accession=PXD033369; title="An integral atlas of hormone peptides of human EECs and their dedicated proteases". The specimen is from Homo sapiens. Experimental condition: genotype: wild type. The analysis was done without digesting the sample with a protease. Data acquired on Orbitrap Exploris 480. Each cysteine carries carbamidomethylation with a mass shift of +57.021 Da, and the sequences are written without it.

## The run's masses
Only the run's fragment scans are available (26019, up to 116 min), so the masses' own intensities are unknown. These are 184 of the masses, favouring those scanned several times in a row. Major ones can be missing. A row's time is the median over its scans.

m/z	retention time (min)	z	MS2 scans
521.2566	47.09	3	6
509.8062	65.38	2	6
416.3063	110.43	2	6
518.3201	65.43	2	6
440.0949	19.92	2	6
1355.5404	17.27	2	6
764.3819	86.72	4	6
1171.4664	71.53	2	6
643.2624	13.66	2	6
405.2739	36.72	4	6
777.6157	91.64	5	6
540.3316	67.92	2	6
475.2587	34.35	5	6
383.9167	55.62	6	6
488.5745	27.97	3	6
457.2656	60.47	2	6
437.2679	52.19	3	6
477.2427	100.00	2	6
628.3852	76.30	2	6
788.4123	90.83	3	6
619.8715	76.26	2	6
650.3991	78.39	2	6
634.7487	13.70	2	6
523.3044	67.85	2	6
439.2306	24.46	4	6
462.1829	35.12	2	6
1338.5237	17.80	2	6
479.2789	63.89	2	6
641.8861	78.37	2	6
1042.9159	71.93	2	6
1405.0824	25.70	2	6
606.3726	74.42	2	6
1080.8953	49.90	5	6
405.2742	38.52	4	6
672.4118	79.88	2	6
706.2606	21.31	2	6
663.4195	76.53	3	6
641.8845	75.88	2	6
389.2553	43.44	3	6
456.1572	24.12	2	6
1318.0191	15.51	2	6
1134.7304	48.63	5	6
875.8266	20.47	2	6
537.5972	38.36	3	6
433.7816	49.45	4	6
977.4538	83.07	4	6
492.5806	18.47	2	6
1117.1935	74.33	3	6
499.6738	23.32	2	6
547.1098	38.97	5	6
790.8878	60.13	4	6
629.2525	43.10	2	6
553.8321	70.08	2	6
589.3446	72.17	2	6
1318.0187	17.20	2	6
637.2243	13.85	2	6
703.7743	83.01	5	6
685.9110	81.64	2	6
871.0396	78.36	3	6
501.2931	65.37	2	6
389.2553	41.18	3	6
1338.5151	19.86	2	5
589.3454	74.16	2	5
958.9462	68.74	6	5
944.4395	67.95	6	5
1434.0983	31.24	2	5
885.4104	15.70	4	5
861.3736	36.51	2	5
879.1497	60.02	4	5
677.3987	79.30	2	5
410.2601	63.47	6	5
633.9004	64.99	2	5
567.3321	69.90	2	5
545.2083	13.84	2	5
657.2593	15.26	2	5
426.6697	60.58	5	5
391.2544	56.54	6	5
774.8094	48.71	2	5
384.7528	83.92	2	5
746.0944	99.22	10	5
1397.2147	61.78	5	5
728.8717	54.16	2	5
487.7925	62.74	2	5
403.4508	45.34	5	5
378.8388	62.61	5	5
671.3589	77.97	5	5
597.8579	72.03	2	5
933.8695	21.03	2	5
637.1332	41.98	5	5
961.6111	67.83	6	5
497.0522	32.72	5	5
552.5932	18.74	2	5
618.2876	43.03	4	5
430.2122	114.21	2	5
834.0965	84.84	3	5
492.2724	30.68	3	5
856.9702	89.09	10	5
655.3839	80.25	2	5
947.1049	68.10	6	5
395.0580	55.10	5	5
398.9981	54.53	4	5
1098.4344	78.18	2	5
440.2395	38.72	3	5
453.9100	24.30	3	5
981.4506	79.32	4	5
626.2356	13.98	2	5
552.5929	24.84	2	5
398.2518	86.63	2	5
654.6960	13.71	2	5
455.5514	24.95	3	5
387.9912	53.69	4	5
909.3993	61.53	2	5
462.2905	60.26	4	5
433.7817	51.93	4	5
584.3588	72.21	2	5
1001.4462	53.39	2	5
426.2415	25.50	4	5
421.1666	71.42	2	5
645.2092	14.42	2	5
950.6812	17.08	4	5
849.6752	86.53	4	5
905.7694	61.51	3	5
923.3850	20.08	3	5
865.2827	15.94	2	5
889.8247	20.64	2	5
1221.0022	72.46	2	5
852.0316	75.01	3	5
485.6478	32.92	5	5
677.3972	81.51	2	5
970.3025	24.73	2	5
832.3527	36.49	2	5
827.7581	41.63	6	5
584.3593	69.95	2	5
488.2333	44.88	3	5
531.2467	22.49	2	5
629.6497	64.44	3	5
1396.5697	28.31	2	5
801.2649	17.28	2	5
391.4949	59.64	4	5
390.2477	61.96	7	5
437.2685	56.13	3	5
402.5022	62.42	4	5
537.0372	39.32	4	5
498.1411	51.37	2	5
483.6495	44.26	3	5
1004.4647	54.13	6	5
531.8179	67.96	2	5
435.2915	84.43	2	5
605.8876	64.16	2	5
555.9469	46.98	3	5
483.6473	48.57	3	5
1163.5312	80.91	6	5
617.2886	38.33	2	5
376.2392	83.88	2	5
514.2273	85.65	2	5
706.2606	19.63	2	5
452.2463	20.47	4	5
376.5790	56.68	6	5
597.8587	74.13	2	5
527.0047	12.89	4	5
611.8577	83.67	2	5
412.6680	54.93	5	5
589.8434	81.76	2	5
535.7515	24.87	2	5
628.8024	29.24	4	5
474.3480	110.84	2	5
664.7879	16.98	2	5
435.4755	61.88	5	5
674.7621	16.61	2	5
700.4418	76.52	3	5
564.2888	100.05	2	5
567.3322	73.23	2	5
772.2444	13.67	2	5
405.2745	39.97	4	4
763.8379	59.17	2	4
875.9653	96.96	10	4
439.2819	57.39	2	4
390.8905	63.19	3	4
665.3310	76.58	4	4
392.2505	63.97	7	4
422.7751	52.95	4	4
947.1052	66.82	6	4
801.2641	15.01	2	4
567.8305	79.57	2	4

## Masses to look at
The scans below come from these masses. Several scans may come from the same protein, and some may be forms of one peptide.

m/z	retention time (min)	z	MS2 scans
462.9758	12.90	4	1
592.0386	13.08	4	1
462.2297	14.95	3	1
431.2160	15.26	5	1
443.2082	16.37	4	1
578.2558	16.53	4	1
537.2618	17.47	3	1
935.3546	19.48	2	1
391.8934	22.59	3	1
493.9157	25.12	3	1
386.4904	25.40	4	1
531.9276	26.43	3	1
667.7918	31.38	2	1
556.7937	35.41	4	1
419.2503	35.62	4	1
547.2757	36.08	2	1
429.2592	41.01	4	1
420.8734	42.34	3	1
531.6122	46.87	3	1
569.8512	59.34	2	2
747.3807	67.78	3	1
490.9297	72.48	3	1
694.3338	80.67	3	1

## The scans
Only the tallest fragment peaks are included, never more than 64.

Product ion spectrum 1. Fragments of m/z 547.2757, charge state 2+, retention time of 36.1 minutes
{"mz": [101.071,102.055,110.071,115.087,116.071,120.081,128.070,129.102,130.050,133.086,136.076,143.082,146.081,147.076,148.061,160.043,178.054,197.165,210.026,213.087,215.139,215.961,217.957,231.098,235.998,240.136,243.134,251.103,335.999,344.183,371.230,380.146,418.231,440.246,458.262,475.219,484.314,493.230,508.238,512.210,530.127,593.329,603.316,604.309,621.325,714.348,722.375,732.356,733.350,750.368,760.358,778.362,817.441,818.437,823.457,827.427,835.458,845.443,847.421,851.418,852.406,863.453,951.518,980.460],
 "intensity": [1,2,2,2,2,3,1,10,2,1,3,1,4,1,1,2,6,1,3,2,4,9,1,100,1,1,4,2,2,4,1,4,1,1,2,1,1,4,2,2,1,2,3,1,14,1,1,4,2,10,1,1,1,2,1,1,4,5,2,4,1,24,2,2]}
Interpreted peaks: 231.098 y2 +PD, 344.183 y3 +L, 851.418 y7, 980.460 y8 +E, 243.134 b2 +LE, 371.230 b3 +K, 458.262 b4 +S, 621.325 b5 +Y, 750.368 b6 +E, 863.453 b7 +L, 213.087 y2-H2O, 440.246 b4-H2O, 603.316 b5-H2O, 732.356 b6-H2O, 845.443 b7-H2O, 215.139 a2, 593.329 a5, 722.375 a6, 835.458 a7, 251.103 int(SY), 380.146 int(SYE), 493.230 int(SYEL), 508.238 int(EKSY), 102.055 imm(E), 136.076 imm(Y)
First choice: LEKSYELPD, probability 0.99

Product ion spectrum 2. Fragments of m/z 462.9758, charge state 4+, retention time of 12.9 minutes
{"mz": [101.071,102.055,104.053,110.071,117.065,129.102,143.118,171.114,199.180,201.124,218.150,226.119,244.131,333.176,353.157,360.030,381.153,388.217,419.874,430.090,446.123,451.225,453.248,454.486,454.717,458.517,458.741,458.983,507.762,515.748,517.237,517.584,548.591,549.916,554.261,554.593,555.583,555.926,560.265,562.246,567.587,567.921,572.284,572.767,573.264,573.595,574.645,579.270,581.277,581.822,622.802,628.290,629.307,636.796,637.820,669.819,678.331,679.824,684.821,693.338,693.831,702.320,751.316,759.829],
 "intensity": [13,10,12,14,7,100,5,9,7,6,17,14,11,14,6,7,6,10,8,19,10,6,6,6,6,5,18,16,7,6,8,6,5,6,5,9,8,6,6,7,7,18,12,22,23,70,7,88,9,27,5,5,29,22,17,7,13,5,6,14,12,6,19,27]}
Interpreted peaks: 218.150 y2 +KA, 333.176 y3 +D, 678.331 y11++, 560.265 y14+++ +EGH, 579.270 y15+++ +G, 171.114 b2 +LG, 507.762 b9++, 572.284 b10++ +E, 629.307 b11++ +N, 419.874 b11+++, 693.338 b12++ +Q, 201.124 y2-NH3, 669.819 y11-NH3++, 684.821 b12-NH3++, 143.118 a2, 381.153 int(GEGH), 101.071 imm(Q), 102.055 imm(E), 104.053 imm(M), 110.071 imm(H)
First choice: LGEGHHRVQENQMDKA, probability 0.99

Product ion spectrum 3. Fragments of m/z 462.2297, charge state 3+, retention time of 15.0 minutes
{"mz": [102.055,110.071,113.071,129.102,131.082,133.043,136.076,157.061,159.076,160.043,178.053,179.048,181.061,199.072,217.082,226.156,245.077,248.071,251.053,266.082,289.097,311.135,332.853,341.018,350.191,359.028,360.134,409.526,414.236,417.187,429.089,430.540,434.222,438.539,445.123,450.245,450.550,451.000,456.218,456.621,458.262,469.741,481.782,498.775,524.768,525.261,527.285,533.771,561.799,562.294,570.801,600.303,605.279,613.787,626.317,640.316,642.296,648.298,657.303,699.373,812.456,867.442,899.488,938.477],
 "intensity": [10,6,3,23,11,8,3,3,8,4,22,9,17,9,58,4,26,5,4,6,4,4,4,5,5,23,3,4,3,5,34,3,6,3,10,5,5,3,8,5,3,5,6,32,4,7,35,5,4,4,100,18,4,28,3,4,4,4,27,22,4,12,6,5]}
Interpreted peaks: 179.048 y1 +C, 600.303 y4 +HRK, 699.373 y5 +V, 350.191 y5++, 812.456 y6 +I, 899.488 y7 +S, 450.245 y7++, 498.775 y8++ +P, 527.285 y9++ +G, 570.801 y10++ +S, 245.077 b2 +DE, 561.799 y10-H2O++, 626.317 y11-H2O++, 217.082 a2, 456.218 prec-H2O+++, 102.055 imm(E), 110.071 imm(H), 133.043 imm(C(cam))
First choice: DESGPSIVHRKC, probability 0.99

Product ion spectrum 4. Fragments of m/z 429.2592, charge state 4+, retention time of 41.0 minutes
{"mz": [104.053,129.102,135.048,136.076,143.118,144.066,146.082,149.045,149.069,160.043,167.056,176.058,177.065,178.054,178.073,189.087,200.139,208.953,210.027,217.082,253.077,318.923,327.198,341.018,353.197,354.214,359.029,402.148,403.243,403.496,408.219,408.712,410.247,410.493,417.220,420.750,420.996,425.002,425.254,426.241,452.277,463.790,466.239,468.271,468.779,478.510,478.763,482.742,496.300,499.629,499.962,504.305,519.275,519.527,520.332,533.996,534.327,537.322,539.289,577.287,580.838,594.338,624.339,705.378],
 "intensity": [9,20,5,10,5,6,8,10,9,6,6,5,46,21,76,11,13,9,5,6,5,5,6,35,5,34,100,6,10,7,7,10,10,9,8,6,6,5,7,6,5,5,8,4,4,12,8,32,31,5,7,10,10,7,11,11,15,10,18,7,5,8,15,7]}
Interpreted peaks: 466.239 y3 +RQY, 594.338 y4 +K, 354.214 y5++ +L, 468.271 y7++ +LD, 580.838 y9++ +PK, 496.300 y12+++ +ARV, 533.996 y13+++ +L, 504.305 b9++, 537.322 b5-NH3, 200.139 a2, 425.002 prec-NH3++++, 136.076 imm(Y), 425.254 prec-NH3++++ isotope, 534.327 y13+++ isotope
First choice: NLARVPKLDLKRQY, probability 0.99

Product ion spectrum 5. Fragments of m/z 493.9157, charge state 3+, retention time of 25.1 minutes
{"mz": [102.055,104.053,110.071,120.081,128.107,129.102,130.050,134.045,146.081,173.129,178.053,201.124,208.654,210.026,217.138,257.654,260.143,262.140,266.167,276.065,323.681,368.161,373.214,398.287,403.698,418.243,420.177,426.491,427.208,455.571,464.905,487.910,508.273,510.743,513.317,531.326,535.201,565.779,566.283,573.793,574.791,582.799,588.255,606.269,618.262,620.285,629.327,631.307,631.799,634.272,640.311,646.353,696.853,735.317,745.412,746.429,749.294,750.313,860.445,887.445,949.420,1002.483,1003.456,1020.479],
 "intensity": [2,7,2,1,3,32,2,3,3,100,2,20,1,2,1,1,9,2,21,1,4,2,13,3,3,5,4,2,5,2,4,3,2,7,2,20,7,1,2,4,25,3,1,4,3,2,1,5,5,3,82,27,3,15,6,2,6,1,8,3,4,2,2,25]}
Interpreted peaks: 134.045 y1 +D, 262.140 y2 +K, 418.243 y3 +R, 531.326 y4 +I, 266.167 y4++, 646.353 y5 +D, 323.681 y5++, 373.214 y6++ +V, 860.445 y7 +D, 1020.479 y8 +C, 510.743 y8++, 574.791 y9++ +K, 640.311 y10++ +M, 427.208 y10+++, 696.853 y11++ +I, 464.905 y11+++, 201.124 b2 +SI, 620.285 b5 +MKC, 735.317 b6 +D, 368.161 b6++, 949.420 b8 +VD, 513.317 y4-H2O, 257.654 y4-NH3++, 629.327 y5-NH3, 1003.456 y8-NH3, 566.283 y9-NH3++, 631.307 y10-H2O++, 631.799 y10-NH3++, 173.129 a2, 487.910 prec-H2O+++, 260.143 int(MK), 276.065 int(CD), 398.287 int(IRK), 535.201 int(MKCD), 104.053 imm(M)
First choice: SIMKCDVDIRKD, probability 0.99

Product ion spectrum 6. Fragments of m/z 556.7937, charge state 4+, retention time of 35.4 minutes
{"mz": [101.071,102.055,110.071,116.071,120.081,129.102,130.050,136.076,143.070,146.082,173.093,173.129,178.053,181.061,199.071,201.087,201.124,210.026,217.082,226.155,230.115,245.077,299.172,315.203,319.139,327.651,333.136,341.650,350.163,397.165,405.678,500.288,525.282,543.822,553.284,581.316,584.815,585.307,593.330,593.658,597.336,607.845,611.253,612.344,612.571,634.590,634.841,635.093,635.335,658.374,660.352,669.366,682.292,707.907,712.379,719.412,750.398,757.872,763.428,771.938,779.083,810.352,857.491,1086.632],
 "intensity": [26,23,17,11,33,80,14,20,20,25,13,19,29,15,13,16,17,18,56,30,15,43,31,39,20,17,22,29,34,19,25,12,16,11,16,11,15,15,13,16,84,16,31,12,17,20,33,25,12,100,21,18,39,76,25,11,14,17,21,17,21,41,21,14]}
Interpreted peaks: 315.203 y3 +PKA, 500.288 y5 +NA, 597.336 y6 +P, 299.172 y6++, 857.491 y8 +FL, 1086.632 y10 +TK, 543.822 y10++, 607.845 y11++ +Q, 658.374 y12++ +T, 707.907 y13++ +V, 771.938 y14++ +Q, 611.253 b6, 682.292 b7 +A, 341.650 b7++, 810.352 b8 +Q, 405.678 b8++, 757.872 b14++, 712.379 b20+++, 201.124 y2-NH3, 763.428 y14-NH3++, 199.071 b2-NH3, 333.136 b7-NH3++, 397.165 b8-NH3++, 226.155 int(PK), 230.115 int(TQ), 101.071 imm(Q), 110.071 imm(H), 120.081 imm(F)
First choice: SQHSGNAQVTQTKFLPNAPKA, probability 0.99

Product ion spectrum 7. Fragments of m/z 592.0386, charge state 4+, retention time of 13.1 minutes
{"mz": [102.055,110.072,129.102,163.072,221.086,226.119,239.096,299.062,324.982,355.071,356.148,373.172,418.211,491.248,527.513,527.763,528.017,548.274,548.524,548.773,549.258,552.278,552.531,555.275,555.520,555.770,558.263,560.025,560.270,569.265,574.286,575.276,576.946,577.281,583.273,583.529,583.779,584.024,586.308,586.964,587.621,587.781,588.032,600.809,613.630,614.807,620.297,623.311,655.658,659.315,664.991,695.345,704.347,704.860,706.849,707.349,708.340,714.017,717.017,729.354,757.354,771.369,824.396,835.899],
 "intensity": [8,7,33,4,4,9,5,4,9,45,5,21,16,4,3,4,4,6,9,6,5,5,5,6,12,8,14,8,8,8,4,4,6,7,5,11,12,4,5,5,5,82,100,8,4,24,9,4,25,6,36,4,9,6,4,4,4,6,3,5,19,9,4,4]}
Interpreted peaks: 373.172 y3 +PQE, 695.345 y6 +KGH, 824.396 y7 +E, 569.265 y10++ +PSE, 558.263 b11++, 614.807 b12++ +L, 706.849 b14++ +PS, 771.369 b15++ +E, 835.899 b16++ +E, 664.991 b19+++ +KGH, 356.148 y3-NH3, 549.258 b11-H2O++, 587.781 prec-NH3++++, 102.055 imm(E), 110.072 imm(H), 588.032 prec-NH3++++ isotope, 707.349 b14++ isotope
First choice: SRPDRSSQGGSLPSEEKGHPQE, probability 0.90

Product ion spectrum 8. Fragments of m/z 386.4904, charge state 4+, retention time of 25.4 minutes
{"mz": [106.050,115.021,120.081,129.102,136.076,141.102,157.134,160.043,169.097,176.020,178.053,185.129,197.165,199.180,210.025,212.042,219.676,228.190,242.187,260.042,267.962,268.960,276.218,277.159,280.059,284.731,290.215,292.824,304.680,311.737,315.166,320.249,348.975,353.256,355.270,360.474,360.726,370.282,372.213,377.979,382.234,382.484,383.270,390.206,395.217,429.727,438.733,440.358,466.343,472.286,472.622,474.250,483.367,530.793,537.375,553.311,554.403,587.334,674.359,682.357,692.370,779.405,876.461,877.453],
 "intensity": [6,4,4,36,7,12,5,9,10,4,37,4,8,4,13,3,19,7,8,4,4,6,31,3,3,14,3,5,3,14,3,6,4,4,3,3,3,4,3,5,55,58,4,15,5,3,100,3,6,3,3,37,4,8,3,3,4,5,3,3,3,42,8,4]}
Interpreted peaks: 106.050 y1 +S, 553.311 y4 +RKY, 277.159 y4++, 682.357 y5 +E, 779.405 y6 +P, 390.206 y6++, 876.461 y7 +P, 438.733 y7++, 292.824 y7+++, 474.250 y8++ +A, 530.793 y9++ +I, 587.334 y10++ +I, 472.286 y12+++ +IK, 242.187 b2 +KI, 370.282 b3 +K, 483.367 b4 +I, 429.727 y7-H2O++, 353.256 b3-NH3, 466.343 b4-NH3, 290.215 b5-NH3++, 382.234 prec-NH3++++, 141.102 int(AP-CO), 157.134 int(IA-CO), 169.097 int(AP), 185.129 int(IA), 355.270 int(IKI), 674.359 int(PERKY), 136.076 imm(Y), 382.484 prec-NH3++++ isotope, 472.622 y12+++ isotope
First choice: KIKIIAPPERKYS, probability 0.99

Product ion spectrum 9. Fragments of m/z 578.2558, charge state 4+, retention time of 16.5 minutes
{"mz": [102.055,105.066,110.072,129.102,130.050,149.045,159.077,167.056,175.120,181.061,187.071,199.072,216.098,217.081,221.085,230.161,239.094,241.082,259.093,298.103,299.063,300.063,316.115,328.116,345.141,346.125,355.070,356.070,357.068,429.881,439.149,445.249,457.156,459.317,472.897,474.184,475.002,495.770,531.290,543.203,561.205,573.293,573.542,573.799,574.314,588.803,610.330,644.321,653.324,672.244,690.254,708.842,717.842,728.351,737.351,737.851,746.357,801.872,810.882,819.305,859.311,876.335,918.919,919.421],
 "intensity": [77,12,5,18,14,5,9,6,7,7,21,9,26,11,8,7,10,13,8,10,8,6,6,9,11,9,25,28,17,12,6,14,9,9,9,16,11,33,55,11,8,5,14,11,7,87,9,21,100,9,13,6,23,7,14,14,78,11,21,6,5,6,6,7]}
Interpreted peaks: 175.120 y1 +R, 459.317 y3 +KR, 230.161 y3++, 445.249 y7++, 495.770 y8++ +T, 531.290 y9++ +A, 588.803 y10++ +D, 653.324 y11++ +E, 717.842 y12++ +E, 746.357 y13++ +G, 810.882 y14++ +E, 918.919 y16++ +SE, 216.098 b2 +SQ, 345.141 b3 +E, 474.184 b4 +E, 690.254 b6 +SE, 819.305 b7 +E, 876.335 b8 +G, 644.321 y11-H2O++, 708.842 y12-H2O++, 737.351 y13-H2O++, 737.851 y13-NH3++, 801.872 y14-H2O++, 199.072 b2-NH3, 328.116 b3-NH3, 457.156 b4-NH3, 543.203 b5-H2O, 672.244 b6-H2O, 859.311 b8-NH3, 159.077 int(EG-CO), 187.071 int(EG), 217.081 int(ES), 241.082 int(EE-H2O), 259.093 int(EE), 298.103 int(EEG-H2O), 316.115 int(EEG), 346.125 int(EES), 102.055 imm(E), 919.421 y16++ isotope
First choice: SQEESEEGEEDATSEVDKRR, probability 0.99

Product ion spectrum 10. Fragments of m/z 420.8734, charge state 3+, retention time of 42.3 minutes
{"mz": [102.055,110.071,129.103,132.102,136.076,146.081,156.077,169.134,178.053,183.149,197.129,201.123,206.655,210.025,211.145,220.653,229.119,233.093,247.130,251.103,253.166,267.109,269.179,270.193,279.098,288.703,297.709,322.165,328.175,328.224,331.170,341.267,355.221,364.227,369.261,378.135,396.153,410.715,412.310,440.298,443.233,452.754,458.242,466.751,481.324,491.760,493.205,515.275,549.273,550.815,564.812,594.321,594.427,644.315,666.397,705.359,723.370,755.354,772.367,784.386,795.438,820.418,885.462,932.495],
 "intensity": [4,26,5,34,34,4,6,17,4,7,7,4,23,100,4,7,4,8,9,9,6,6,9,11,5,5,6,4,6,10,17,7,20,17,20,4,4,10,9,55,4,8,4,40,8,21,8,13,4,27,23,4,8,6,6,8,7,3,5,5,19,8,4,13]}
Interpreted peaks: 156.077 y1 +H, 644.315 y5, 885.462 y7 +LQ, 443.233 y7++, 491.760 y8++ +P, 328.175 y8+++, 549.273 y9++ +D, 279.098 b2 +YD, 755.354 y6-NH3, 251.103 a2, 110.071 imm(H), 136.076 imm(Y)
First choice: YDPLQWKSSH, probability 0.99

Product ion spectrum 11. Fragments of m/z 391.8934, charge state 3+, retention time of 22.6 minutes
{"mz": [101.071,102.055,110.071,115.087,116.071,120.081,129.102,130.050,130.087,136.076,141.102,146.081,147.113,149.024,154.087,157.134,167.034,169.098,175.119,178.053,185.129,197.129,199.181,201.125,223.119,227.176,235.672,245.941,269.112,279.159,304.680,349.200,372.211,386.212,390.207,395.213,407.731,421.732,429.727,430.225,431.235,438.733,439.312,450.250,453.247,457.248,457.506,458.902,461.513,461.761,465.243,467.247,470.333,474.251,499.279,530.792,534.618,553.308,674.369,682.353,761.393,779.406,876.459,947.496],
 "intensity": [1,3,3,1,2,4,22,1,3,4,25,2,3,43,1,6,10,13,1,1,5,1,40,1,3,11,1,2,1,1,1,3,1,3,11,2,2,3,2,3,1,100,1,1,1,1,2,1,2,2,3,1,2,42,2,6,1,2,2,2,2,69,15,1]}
Against scan 8, this peptide measures about 369.27 Da lighter. Recurring here: that scan's y4, y5, y6, y6++, y7, y7++, y8++ and y9++.
Interpreted peaks: 269.112 y2 +YS, 553.308 y4 +RK, 682.353 y5 +E, 779.406 y6 +P, 390.207 y6++, 876.459 y7 +P, 438.733 y7++, 947.496 y8 +A, 474.251 y8++, 530.792 y9++ +I, 227.176 b2 +II, 761.393 y6-H2O, 429.727 y7-H2O++, 465.243 y8-H2O++, 199.181 a2, 141.102 int(AP-CO), 157.134 int(IA-CO), 169.098 int(AP), 185.129 int(IA), 102.055 imm(E), 136.076 imm(Y)
First choice: IIAPPERKYS, probability 0.99

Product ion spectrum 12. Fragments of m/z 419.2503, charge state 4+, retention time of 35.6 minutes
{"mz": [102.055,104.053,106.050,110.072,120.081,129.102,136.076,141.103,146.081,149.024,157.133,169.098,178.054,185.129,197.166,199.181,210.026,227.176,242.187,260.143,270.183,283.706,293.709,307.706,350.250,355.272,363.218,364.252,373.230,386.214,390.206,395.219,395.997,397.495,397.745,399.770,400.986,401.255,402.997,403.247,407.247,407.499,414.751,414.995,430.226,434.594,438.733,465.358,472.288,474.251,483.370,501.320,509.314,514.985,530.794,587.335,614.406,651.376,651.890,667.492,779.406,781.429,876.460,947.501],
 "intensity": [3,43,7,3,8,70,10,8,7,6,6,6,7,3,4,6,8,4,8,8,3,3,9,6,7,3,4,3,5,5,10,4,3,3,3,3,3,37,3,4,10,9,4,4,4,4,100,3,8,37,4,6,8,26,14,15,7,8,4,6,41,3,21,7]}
Relative to scan 8, this peptide measures about 131.04 Da heavier. Shared peaks include scan 8's y6, y6++, y7, y7++, y8++, y9++, y10++ and y12+++. Moved by the same mass: that scan's b2 to 373.230 (b3 here), b3 to 501.320 (b4 here), b4 to 614.406 (b5 here).
Interpreted peaks: 106.050 y1 +S, 779.406 y6, 390.206 y6++, 876.460 y7 +P, 438.733 y7++, 947.501 y8 +A, 474.251 y8++, 530.794 y9++ +I, 587.335 y10++ +I, 651.376 y11++ +K, 434.594 y11+++, 472.288 y12+++ +I, 514.985 y13+++ +K, 260.143 b2 +MK, 373.230 b3 +I, 501.320 b4 +K, 614.406 b5 +I, 307.706 b5++, 364.252 b6++ +I, 399.770 b7++ +A, 430.226 y7-NH3++, 414.751 prec-H2O++++, 414.995 prec-NH3++++, 141.103 int(AP-CO), 157.133 int(IA-CO), 169.098 int(AP), 185.129 int(IA), 199.181 int(II-CO), 227.176 int(II), 242.187 int(KI), 355.272 int(IKI), 102.055 imm(E), 104.053 imm(M), 136.076 imm(Y)
First choice: MKIKIIAPPERKYS, probability 0.99

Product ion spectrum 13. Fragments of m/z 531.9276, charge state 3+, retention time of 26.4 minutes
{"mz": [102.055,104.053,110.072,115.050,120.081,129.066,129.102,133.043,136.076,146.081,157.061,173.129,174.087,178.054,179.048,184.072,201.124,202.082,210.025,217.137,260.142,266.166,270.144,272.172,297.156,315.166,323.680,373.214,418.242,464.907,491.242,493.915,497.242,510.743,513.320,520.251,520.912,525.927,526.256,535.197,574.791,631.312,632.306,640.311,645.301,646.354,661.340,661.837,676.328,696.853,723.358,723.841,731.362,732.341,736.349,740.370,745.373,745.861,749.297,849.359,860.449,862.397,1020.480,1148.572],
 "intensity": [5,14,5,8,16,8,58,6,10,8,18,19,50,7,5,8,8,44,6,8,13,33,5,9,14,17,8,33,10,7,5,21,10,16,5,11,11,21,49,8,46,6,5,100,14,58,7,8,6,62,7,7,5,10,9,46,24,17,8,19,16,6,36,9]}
Relative to scan 5, the neutral mass is about 114.04 Da heavier. The peaks in common include that scan's y6++, y7, y8, y8++, y9++, y10++, y11++ and y11+++. Moved by the same mass: that scan's b2 to 315.166 (b3 here), b6 to 849.359 (b7 here).
Interpreted peaks: 418.242 y3 +RKD, 266.166 y4++ +I, 646.354 y5 +D, 323.680 y5++, 373.214 y6++ +V, 860.449 y7 +D, 1020.480 y8 +C, 510.743 y8++, 1148.572 y9 +K, 574.791 y9++, 640.311 y10++ +M, 696.853 y11++ +I, 464.907 y11+++, 740.370 y12++ +S, 493.915 y12+++, 202.082 b2 +NS, 315.166 b3 +I, 849.359 b7, 513.320 y4-H2O, 631.312 y10-H2O++, 731.362 y12-H2O++, 184.072 b2-H2O, 297.156 b3-H2O, 174.087 a2, 525.927 prec-H2O+++, 526.256 prec-NH3+++, 173.129 int(SI-CO), 201.124 int(SI), 260.142 int(MK), 535.197 int(MKCD), 104.053 imm(M), 133.043 imm(C(cam))
First choice: NSIMKCDVDIRKD, probability 0.90

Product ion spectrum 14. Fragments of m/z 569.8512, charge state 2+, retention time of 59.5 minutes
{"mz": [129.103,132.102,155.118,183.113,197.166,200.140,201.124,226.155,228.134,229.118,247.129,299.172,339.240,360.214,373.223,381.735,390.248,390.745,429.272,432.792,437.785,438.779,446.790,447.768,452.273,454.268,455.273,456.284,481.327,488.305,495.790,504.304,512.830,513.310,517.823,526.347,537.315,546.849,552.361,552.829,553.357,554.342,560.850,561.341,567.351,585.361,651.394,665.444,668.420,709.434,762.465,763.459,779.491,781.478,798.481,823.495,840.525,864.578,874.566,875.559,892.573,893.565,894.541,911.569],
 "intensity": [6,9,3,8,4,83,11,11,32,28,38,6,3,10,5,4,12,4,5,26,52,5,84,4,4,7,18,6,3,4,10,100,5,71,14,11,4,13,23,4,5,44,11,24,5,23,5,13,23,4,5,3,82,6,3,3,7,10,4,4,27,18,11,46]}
Interpreted peaks: 132.102 y1 +L, 247.129 y2 +D, 360.214 y3 +L, 488.305 y4 +K, 585.361 y5 +P, 840.525 y7 +RV, 911.569 y8 +A, 456.284 y8++, 512.830 y9++ +L, 228.134 b2 +NL, 299.172 b3 +A, 455.273 b4 +R, 554.342 b5 +V, 651.394 b6 +P, 779.491 b7 +K, 390.248 b7++, 892.573 b8 +L, 446.790 b8++, 504.304 b9++ +D, 229.118 y2-H2O, 567.351 y5-H2O, 893.565 y8-H2O, 894.541 y8-NH3, 537.315 b5-NH3, 762.465 b7-NH3, 381.735 b7-NH3++, 874.566 b8-H2O, 437.785 b8-H2O++, 495.790 b9-NH3++, 200.140 a2, 526.347 a5, 864.578 a8, 560.850 prec-H2O++, 561.341 prec-NH3++, 226.155 int(PK), 339.240 int(PKL), 454.268 int(PKLD), 481.327 int(RVPK)
First choice: NLARVPKLDL, probability 0.99

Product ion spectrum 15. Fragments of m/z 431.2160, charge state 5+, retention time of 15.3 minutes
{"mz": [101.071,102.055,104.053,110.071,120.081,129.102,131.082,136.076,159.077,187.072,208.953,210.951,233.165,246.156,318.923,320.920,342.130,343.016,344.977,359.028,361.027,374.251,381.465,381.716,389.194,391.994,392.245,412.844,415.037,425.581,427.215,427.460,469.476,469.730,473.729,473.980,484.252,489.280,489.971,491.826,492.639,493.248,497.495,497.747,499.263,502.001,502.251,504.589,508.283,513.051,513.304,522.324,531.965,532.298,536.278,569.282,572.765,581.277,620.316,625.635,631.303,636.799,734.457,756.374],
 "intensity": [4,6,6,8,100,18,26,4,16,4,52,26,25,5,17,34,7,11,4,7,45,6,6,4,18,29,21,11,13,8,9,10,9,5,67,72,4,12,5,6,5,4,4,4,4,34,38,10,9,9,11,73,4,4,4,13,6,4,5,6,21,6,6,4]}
Interpreted peaks: 246.156 y2 +AR, 374.251 y3 +K, 489.280 y4 +D, 620.316 y5 +M, 756.374 y12++, 504.589 y12+++, 569.282 y14+++ +GH, 631.303 y16+++ +GE, 233.165 a2, 101.071 imm(Q), 102.055 imm(E), 104.053 imm(M), 110.071 imm(H), 120.081 imm(F)
First choice: FLGEGHHRVQENQMDKAR, probability 0.90

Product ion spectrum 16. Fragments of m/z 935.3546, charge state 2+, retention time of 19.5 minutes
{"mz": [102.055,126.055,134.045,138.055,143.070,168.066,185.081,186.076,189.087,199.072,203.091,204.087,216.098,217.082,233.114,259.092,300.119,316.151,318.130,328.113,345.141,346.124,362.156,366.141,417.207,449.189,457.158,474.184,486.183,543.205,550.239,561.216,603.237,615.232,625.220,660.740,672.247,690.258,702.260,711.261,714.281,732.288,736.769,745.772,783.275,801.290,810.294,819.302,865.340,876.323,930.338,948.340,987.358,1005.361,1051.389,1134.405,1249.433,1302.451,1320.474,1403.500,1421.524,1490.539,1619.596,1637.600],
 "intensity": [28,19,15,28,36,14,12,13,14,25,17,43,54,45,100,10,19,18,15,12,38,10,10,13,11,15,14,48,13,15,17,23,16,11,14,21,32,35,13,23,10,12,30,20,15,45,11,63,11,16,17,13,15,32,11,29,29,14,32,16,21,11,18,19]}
Compared with scan 9, the neutral mass is about 440.30 Da lighter. Shared peaks include that scan's b2, b3, b4, b6, b7 and b8.
Interpreted peaks: 134.045 y1 +D, 233.114 y2 +V, 362.156 y3 +E, 449.189 y4 +S, 550.239 y5 +T, 865.340 y8 +EDA, 216.098 b2 +SQ, 345.141 b3 +E, 474.184 b4 +E, 561.216 b5 +S, 690.258 b6 +E, 819.302 b7 +E, 876.323 b8 +G, 1005.361 b9 +E, 1134.405 b10 +E, 1249.433 b11 +D, 1320.474 b12 +A, 1421.524 b13 +T, 1637.600 b15 +SE, 199.072 b2-NH3, 328.113 b3-NH3, 457.158 b4-NH3, 543.205 b5-H2O, 672.247 b6-H2O, 801.290 b7-H2O, 987.358 b9-H2O, 1302.451 b12-H2O, 1403.500 b13-H2O, 1490.539 b14-H2O, 1619.596 b15-H2O, 189.087 int(TS), 217.082 int(ES), 259.092 int(EE), 300.119 int(TSE-H2O), 316.151 int(SEV), 318.130 int(TSE), 346.124 int(EES), 102.055 imm(E)
First choice: SQEESEEGEEDATSEVD, probability 0.99

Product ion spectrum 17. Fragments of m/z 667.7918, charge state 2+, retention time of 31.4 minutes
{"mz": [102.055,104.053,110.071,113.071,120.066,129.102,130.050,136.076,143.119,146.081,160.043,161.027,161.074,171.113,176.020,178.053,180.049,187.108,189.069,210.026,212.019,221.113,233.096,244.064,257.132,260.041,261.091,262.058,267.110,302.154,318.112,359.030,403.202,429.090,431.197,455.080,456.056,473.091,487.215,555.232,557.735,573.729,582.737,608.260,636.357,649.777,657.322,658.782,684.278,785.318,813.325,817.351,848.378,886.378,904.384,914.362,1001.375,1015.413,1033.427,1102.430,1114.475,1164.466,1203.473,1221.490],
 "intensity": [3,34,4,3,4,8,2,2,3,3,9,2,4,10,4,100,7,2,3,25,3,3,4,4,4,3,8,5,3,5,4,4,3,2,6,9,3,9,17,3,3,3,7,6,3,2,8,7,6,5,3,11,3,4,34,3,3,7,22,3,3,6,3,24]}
Interpreted peaks: 120.066 y1 +T, 221.113 y2 +T, 487.215 y4 +HE, 657.322 y6 +GI, 817.351 y7 +C, 904.384 y8 +S, 1033.427 y9 +E, 1164.466 y10 +M, 582.737 y10++, 1221.490 y11 +G, 171.113 b2 +LG, 302.154 b3 +M, 431.197 b4 +E, 1114.475 b10, 557.735 b10++, 608.260 b11++ +T, 102.055 y1-H2O, 886.378 y8-H2O, 1015.413 y9-H2O, 573.729 y10-H2O++, 1203.473 y11-H2O, 143.119 a2, 403.202 a4, 658.782 prec-H2O++, 161.074 int(GM-CO), 189.069 int(GM), 233.096 int(ME-CO), 261.091 int(ME), 267.110 int(HE), 318.112 int(GME), 104.053 imm(M), 110.071 imm(H)
First choice: LGMESCGIHETT, probability 0.99

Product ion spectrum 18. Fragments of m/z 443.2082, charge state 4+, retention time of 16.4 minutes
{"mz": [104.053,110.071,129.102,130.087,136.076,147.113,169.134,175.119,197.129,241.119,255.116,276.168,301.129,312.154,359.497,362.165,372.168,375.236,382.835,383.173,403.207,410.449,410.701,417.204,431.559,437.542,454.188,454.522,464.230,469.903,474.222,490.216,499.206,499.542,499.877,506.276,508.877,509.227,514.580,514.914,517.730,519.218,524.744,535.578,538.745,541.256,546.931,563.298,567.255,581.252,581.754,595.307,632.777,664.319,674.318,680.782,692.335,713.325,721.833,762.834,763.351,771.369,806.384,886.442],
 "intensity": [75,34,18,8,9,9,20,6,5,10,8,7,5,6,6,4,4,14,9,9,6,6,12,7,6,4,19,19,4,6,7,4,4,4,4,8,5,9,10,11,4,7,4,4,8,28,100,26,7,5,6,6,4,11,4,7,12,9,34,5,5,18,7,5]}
Interpreted peaks: 175.119 y1 +R, 276.168 y2 +T, 375.236 y3 +V, 506.276 y4 +M, 563.298 y5 +G, 692.335 y6 +E, 806.384 y7 +N, 664.319 y11++, 721.833 y12++ +D, 771.369 y13++ +V, 514.580 y13+++, 546.931 y14+++ +P, 410.449 y14++++, 632.777 b11++, 713.325 y12-NH3++, 169.134 int(PV-CO), 197.129 int(PV), 312.154 int(PVD), 104.053 imm(M), 110.071 imm(H), 410.701 y14++++ isotope, 514.914 y13+++ isotope
First choice: MPVDNRNHNEGMVTR, probability 0.90

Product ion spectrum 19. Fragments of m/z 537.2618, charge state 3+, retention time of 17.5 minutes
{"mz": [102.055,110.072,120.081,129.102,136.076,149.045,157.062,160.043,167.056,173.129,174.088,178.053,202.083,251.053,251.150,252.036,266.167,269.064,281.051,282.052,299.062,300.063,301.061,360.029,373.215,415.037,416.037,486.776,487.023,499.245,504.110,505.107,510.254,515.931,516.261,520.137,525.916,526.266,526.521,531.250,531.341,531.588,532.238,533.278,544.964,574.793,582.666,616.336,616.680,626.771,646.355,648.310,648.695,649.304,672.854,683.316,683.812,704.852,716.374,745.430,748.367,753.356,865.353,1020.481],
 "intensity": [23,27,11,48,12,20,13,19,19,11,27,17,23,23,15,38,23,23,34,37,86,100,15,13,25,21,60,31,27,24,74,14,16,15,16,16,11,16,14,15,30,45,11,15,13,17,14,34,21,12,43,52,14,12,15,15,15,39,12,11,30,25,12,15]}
Relative to scan 13, this peptide measures about 16.00 Da heavier. Recurring here: that scan's b2, y4++, y5, y6++, y8 and y9++. Moved by the same mass, divided by the ion's charge: that scan's b7 to 865.353, y10++ to 648.310, y11++ to 704.852, y12++ to 748.367, y12+++ to 499.245.
Interpreted peaks: 266.167 y4++, 646.355 y5 +D, 373.215 y6++ +V, 1020.481 y8 +CD, 574.793 y9++ +K, 648.310 y10++ +M(+15.99), 704.852 y11++ +I, 748.367 y12++ +S, 499.245 y12+++, 202.083 b2 +NS, 865.353 b7, 672.854 y11-CH4SO++, 716.374 y12-CH4SO++, 174.088 a2, 515.931 prec-CH4SO+++, 531.588 prec-NH3+++, 516.261 prec-CH4SO+++ isotope
First choice: NSIM(+15.99)KCDVDIRKD, probability 0.99

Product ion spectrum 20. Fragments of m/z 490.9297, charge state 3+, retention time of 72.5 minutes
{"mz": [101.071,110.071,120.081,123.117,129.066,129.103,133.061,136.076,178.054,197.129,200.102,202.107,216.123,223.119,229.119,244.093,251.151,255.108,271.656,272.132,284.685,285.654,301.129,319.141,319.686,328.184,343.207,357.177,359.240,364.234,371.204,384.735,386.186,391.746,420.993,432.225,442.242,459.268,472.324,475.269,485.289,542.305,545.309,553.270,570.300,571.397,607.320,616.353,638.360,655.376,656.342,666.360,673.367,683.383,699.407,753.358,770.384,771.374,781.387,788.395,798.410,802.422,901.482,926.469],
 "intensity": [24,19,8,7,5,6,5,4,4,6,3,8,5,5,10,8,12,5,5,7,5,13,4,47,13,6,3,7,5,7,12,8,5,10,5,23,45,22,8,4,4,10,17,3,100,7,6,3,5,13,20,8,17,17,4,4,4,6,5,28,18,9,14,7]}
Interpreted peaks: 319.141 y2 +HY, 432.225 y3 +L, 545.309 y4 +L, 673.367 y5 +Q, 788.395 y6 +D, 901.482 y7 +L, 272.132 b2 +DR, 371.204 b3 +V, 442.242 b4 +A, 570.300 b5 +Q, 285.654 b5++, 683.383 b6 +L, 798.410 b7 +D, 926.469 b8 +Q, 301.129 y2-H2O, 656.342 y5-NH3, 770.384 y6-H2O, 771.374 y6-NH3, 386.186 y6-NH3++, 255.108 b2-NH3, 553.270 b5-NH3, 666.360 b6-NH3, 781.387 b7-NH3, 343.207 a3, 542.305 a5, 200.102 int(AQ), 229.119 int(LD), 244.093 int(DQ), 251.151 int(LH), 357.177 int(QLD), 364.234 int(LLH), 101.071 imm(Q), 110.071 imm(H), 136.076 imm(Y)
First choice: DRVAQLDQLLHY, probability 0.99

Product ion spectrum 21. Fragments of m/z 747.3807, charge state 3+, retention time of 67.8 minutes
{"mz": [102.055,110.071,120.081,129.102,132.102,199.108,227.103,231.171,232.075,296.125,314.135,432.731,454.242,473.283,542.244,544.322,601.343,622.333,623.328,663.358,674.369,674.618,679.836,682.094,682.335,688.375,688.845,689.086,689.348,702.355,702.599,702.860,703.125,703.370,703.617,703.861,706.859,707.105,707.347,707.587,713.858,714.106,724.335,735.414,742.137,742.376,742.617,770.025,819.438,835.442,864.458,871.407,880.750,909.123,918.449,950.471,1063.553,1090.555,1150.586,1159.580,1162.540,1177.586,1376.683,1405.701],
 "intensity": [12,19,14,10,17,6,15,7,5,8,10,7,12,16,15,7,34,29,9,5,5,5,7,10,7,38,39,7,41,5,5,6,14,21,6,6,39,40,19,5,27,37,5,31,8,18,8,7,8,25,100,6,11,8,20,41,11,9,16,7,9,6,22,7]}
Interpreted peaks: 132.102 y1 +L, 473.283 y4 +GQR, 544.322 y5 +A, 601.343 y6 +G, 688.375 y7 +S, 835.442 y8 +F, 950.471 y9 +D, 1063.553 y10 +L, 1150.586 y11 +S, 1376.683 y13 +PE, 688.845 y13++, 454.242 b4, 622.333 b6 +PA, 735.414 b7 +L, 864.458 b8 +E, 432.731 b8++, 1090.555 b10 +PE, 1177.586 b11 +S, 1405.701 b13 +LD, 679.836 y13-H2O++, 1159.580 b11-H2O, 199.108 int(PE-CO), 227.103 int(PE), 296.125 int(PES-H2O), 314.135 int(PES), 542.244 int(PESLD), 102.055 imm(E), 120.081 imm(F), 689.348 y13++ isotope
First choice: RAPEPALEPESLDFSGAGQRL, probability 0.99

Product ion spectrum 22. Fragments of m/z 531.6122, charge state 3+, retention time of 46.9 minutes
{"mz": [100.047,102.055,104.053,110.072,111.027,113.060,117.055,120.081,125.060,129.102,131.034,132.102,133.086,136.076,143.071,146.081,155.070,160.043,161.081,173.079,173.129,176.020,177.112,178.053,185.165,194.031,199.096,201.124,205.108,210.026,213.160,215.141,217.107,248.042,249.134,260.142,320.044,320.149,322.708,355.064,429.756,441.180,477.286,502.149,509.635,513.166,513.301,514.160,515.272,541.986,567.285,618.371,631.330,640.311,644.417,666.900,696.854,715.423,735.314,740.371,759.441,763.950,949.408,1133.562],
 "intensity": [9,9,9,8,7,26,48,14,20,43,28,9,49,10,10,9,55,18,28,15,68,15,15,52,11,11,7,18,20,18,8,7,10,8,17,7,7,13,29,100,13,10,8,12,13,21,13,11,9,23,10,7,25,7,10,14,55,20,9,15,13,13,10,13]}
Against scan 5, this peptide measures about 113.09 Da heavier. Recurring here: scan 5's b2, b6 and b8. Shifted by that mass, divided by the ion's charge: that scan's y4 to 644.417 (y5 here), y4++ to 322.708 (y5++ here), y5 to 759.441 (y6 here), y6++ to 429.756 (y7++ here), y8 to 1133.562 (y9 here).
Interpreted peaks: 132.102 y1 +L, 644.417 y5, 322.708 y5++, 759.441 y6 +D, 429.756 y7++ +V, 1133.562 y9 +CD, 567.285 y9++, 631.330 y10++ +K, 696.854 y11++ +M, 201.124 b2 +SI, 735.314 b6, 949.408 b8 +VD, 173.129 a2, 104.053 imm(M)
First choice: SIMKCDVDIRKDL, probability 0.99

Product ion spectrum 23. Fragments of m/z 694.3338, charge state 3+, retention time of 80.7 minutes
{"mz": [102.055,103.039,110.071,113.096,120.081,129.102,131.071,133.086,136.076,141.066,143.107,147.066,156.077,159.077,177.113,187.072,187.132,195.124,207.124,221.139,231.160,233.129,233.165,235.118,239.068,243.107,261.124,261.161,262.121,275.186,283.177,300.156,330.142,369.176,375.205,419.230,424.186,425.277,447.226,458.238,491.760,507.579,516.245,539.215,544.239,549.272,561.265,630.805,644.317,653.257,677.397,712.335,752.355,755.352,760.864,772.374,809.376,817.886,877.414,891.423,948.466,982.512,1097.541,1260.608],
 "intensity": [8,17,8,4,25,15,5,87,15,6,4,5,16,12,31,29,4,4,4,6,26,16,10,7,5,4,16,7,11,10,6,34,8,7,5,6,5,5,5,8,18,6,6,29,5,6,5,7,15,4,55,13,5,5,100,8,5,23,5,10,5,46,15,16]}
Against scan 10, the neutral mass is about 820.38 Da heavier. Shared peaks include that scan's y1, y5, y8++ and y9++.
Interpreted peaks: 156.077 y1 +H, 243.107 y2 +S, 330.142 y3 +S, 458.238 y4 +K, 644.317 y5 +W, 772.374 y6 +Q, 982.512 y8 +PL, 491.760 y8++, 1097.541 y9 +D, 549.272 y9++, 1260.608 y10 +Y, 630.805 y10++, 712.335 y11++ +Y, 760.864 y12++ +P, 817.886 y13++ +N, 891.423 y14++ +F, 187.072 b2 +GE, 300.156 b3 +L, 447.226 b4 +F, 561.265 b5 +N, 755.352 y6-NH3, 752.355 y12-NH3++, 809.376 y13-NH3++, 544.239 b5-NH3, 159.077 a2, 419.230 a4, 233.129 int(PY-CO), 233.165 int(LF-CO), 261.124 int(PY), 261.161 int(LF), 262.121 int(FN), 375.205 int(LFN), 424.186 int(PYY), 539.215 int(PYYD), 102.055 imm(E), 110.071 imm(H), 120.081 imm(F), 136.076 imm(Y)
First choice: GELFNPYYDPLQWKSSH, probability 0.99

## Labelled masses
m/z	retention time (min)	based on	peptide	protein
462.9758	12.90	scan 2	LGEGHHRVQENQMDKA	CHGB
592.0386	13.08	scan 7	SRPDRSSQGGSLPSEEKGHPQE	CHGB
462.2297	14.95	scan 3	DESGPSIVHRKC	ACTB (or a close relative)
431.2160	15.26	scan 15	FLGEGHHRVQENQMDKAR	CHGB
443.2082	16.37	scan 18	MPVDNRNHNEGMVTR	CHGB
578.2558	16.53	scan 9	SQEESEEGEEDATSEVDKRR	CHGB
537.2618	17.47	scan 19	NSIM(+15.99)KCDVDIRKD	ACTB (or a close relative)
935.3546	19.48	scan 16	SQEESEEGEEDATSEVD	CHGB
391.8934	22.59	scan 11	IIAPPERKYS	ACTB (or a close relative)
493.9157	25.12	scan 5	SIMKCDVDIRKD	ACTB (or a close relative)
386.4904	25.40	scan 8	KIKIIAPPERKYS	ACTB (or a close relative)
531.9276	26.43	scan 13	NSIMKCDVDIRKD	ACTB (or a close relative)
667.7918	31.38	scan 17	LGMESCGIHETT	ACTB (or a close relative)
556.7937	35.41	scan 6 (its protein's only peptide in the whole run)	SQHSGNAQVTQTKFLPNAPKA	DDX1 (rests on one peptide)
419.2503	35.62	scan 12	MKIKIIAPPERKYS	ACTB (or a close relative)
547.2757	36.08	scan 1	LEKSYELPD	ACTB (or a close relative)
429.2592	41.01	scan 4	NLARVPKLDLKRQY	CHGB
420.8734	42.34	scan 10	YDPLQWKSSH	CHGB
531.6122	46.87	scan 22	SIMKCDVDIRKDL	ACTB (or a close relative)
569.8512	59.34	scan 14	NLARVPKLDL	CHGB
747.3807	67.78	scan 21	RAPEPALEPESLDFSGAGQRL	NPW
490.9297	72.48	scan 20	DRVAQLDQLLHY	CHGB
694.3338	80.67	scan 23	GELFNPYYDPLQWKSSH	CHGB

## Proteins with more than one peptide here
- Scans 1, 3, 5, 8, 11, 12, 13, 17, 19 and 22: 9 peptides of Actin, cytoplasmic 1 (ACTB, P60709). These scans cover residues 236-244, 267-278, 280-293, 325-338 and 363-374 of its 375 residues. Each could also come from a close relative.
- Scans 2, 4, 7, 9, 10, 14, 15, 16, 18, 20 and 23: 11 peptides of Secretogranin-1 (CHGB, P05060). These scans cover residues 21-35, 259-278, 288-309, 440-457, 519-535 and 588-613 of its 677 residues.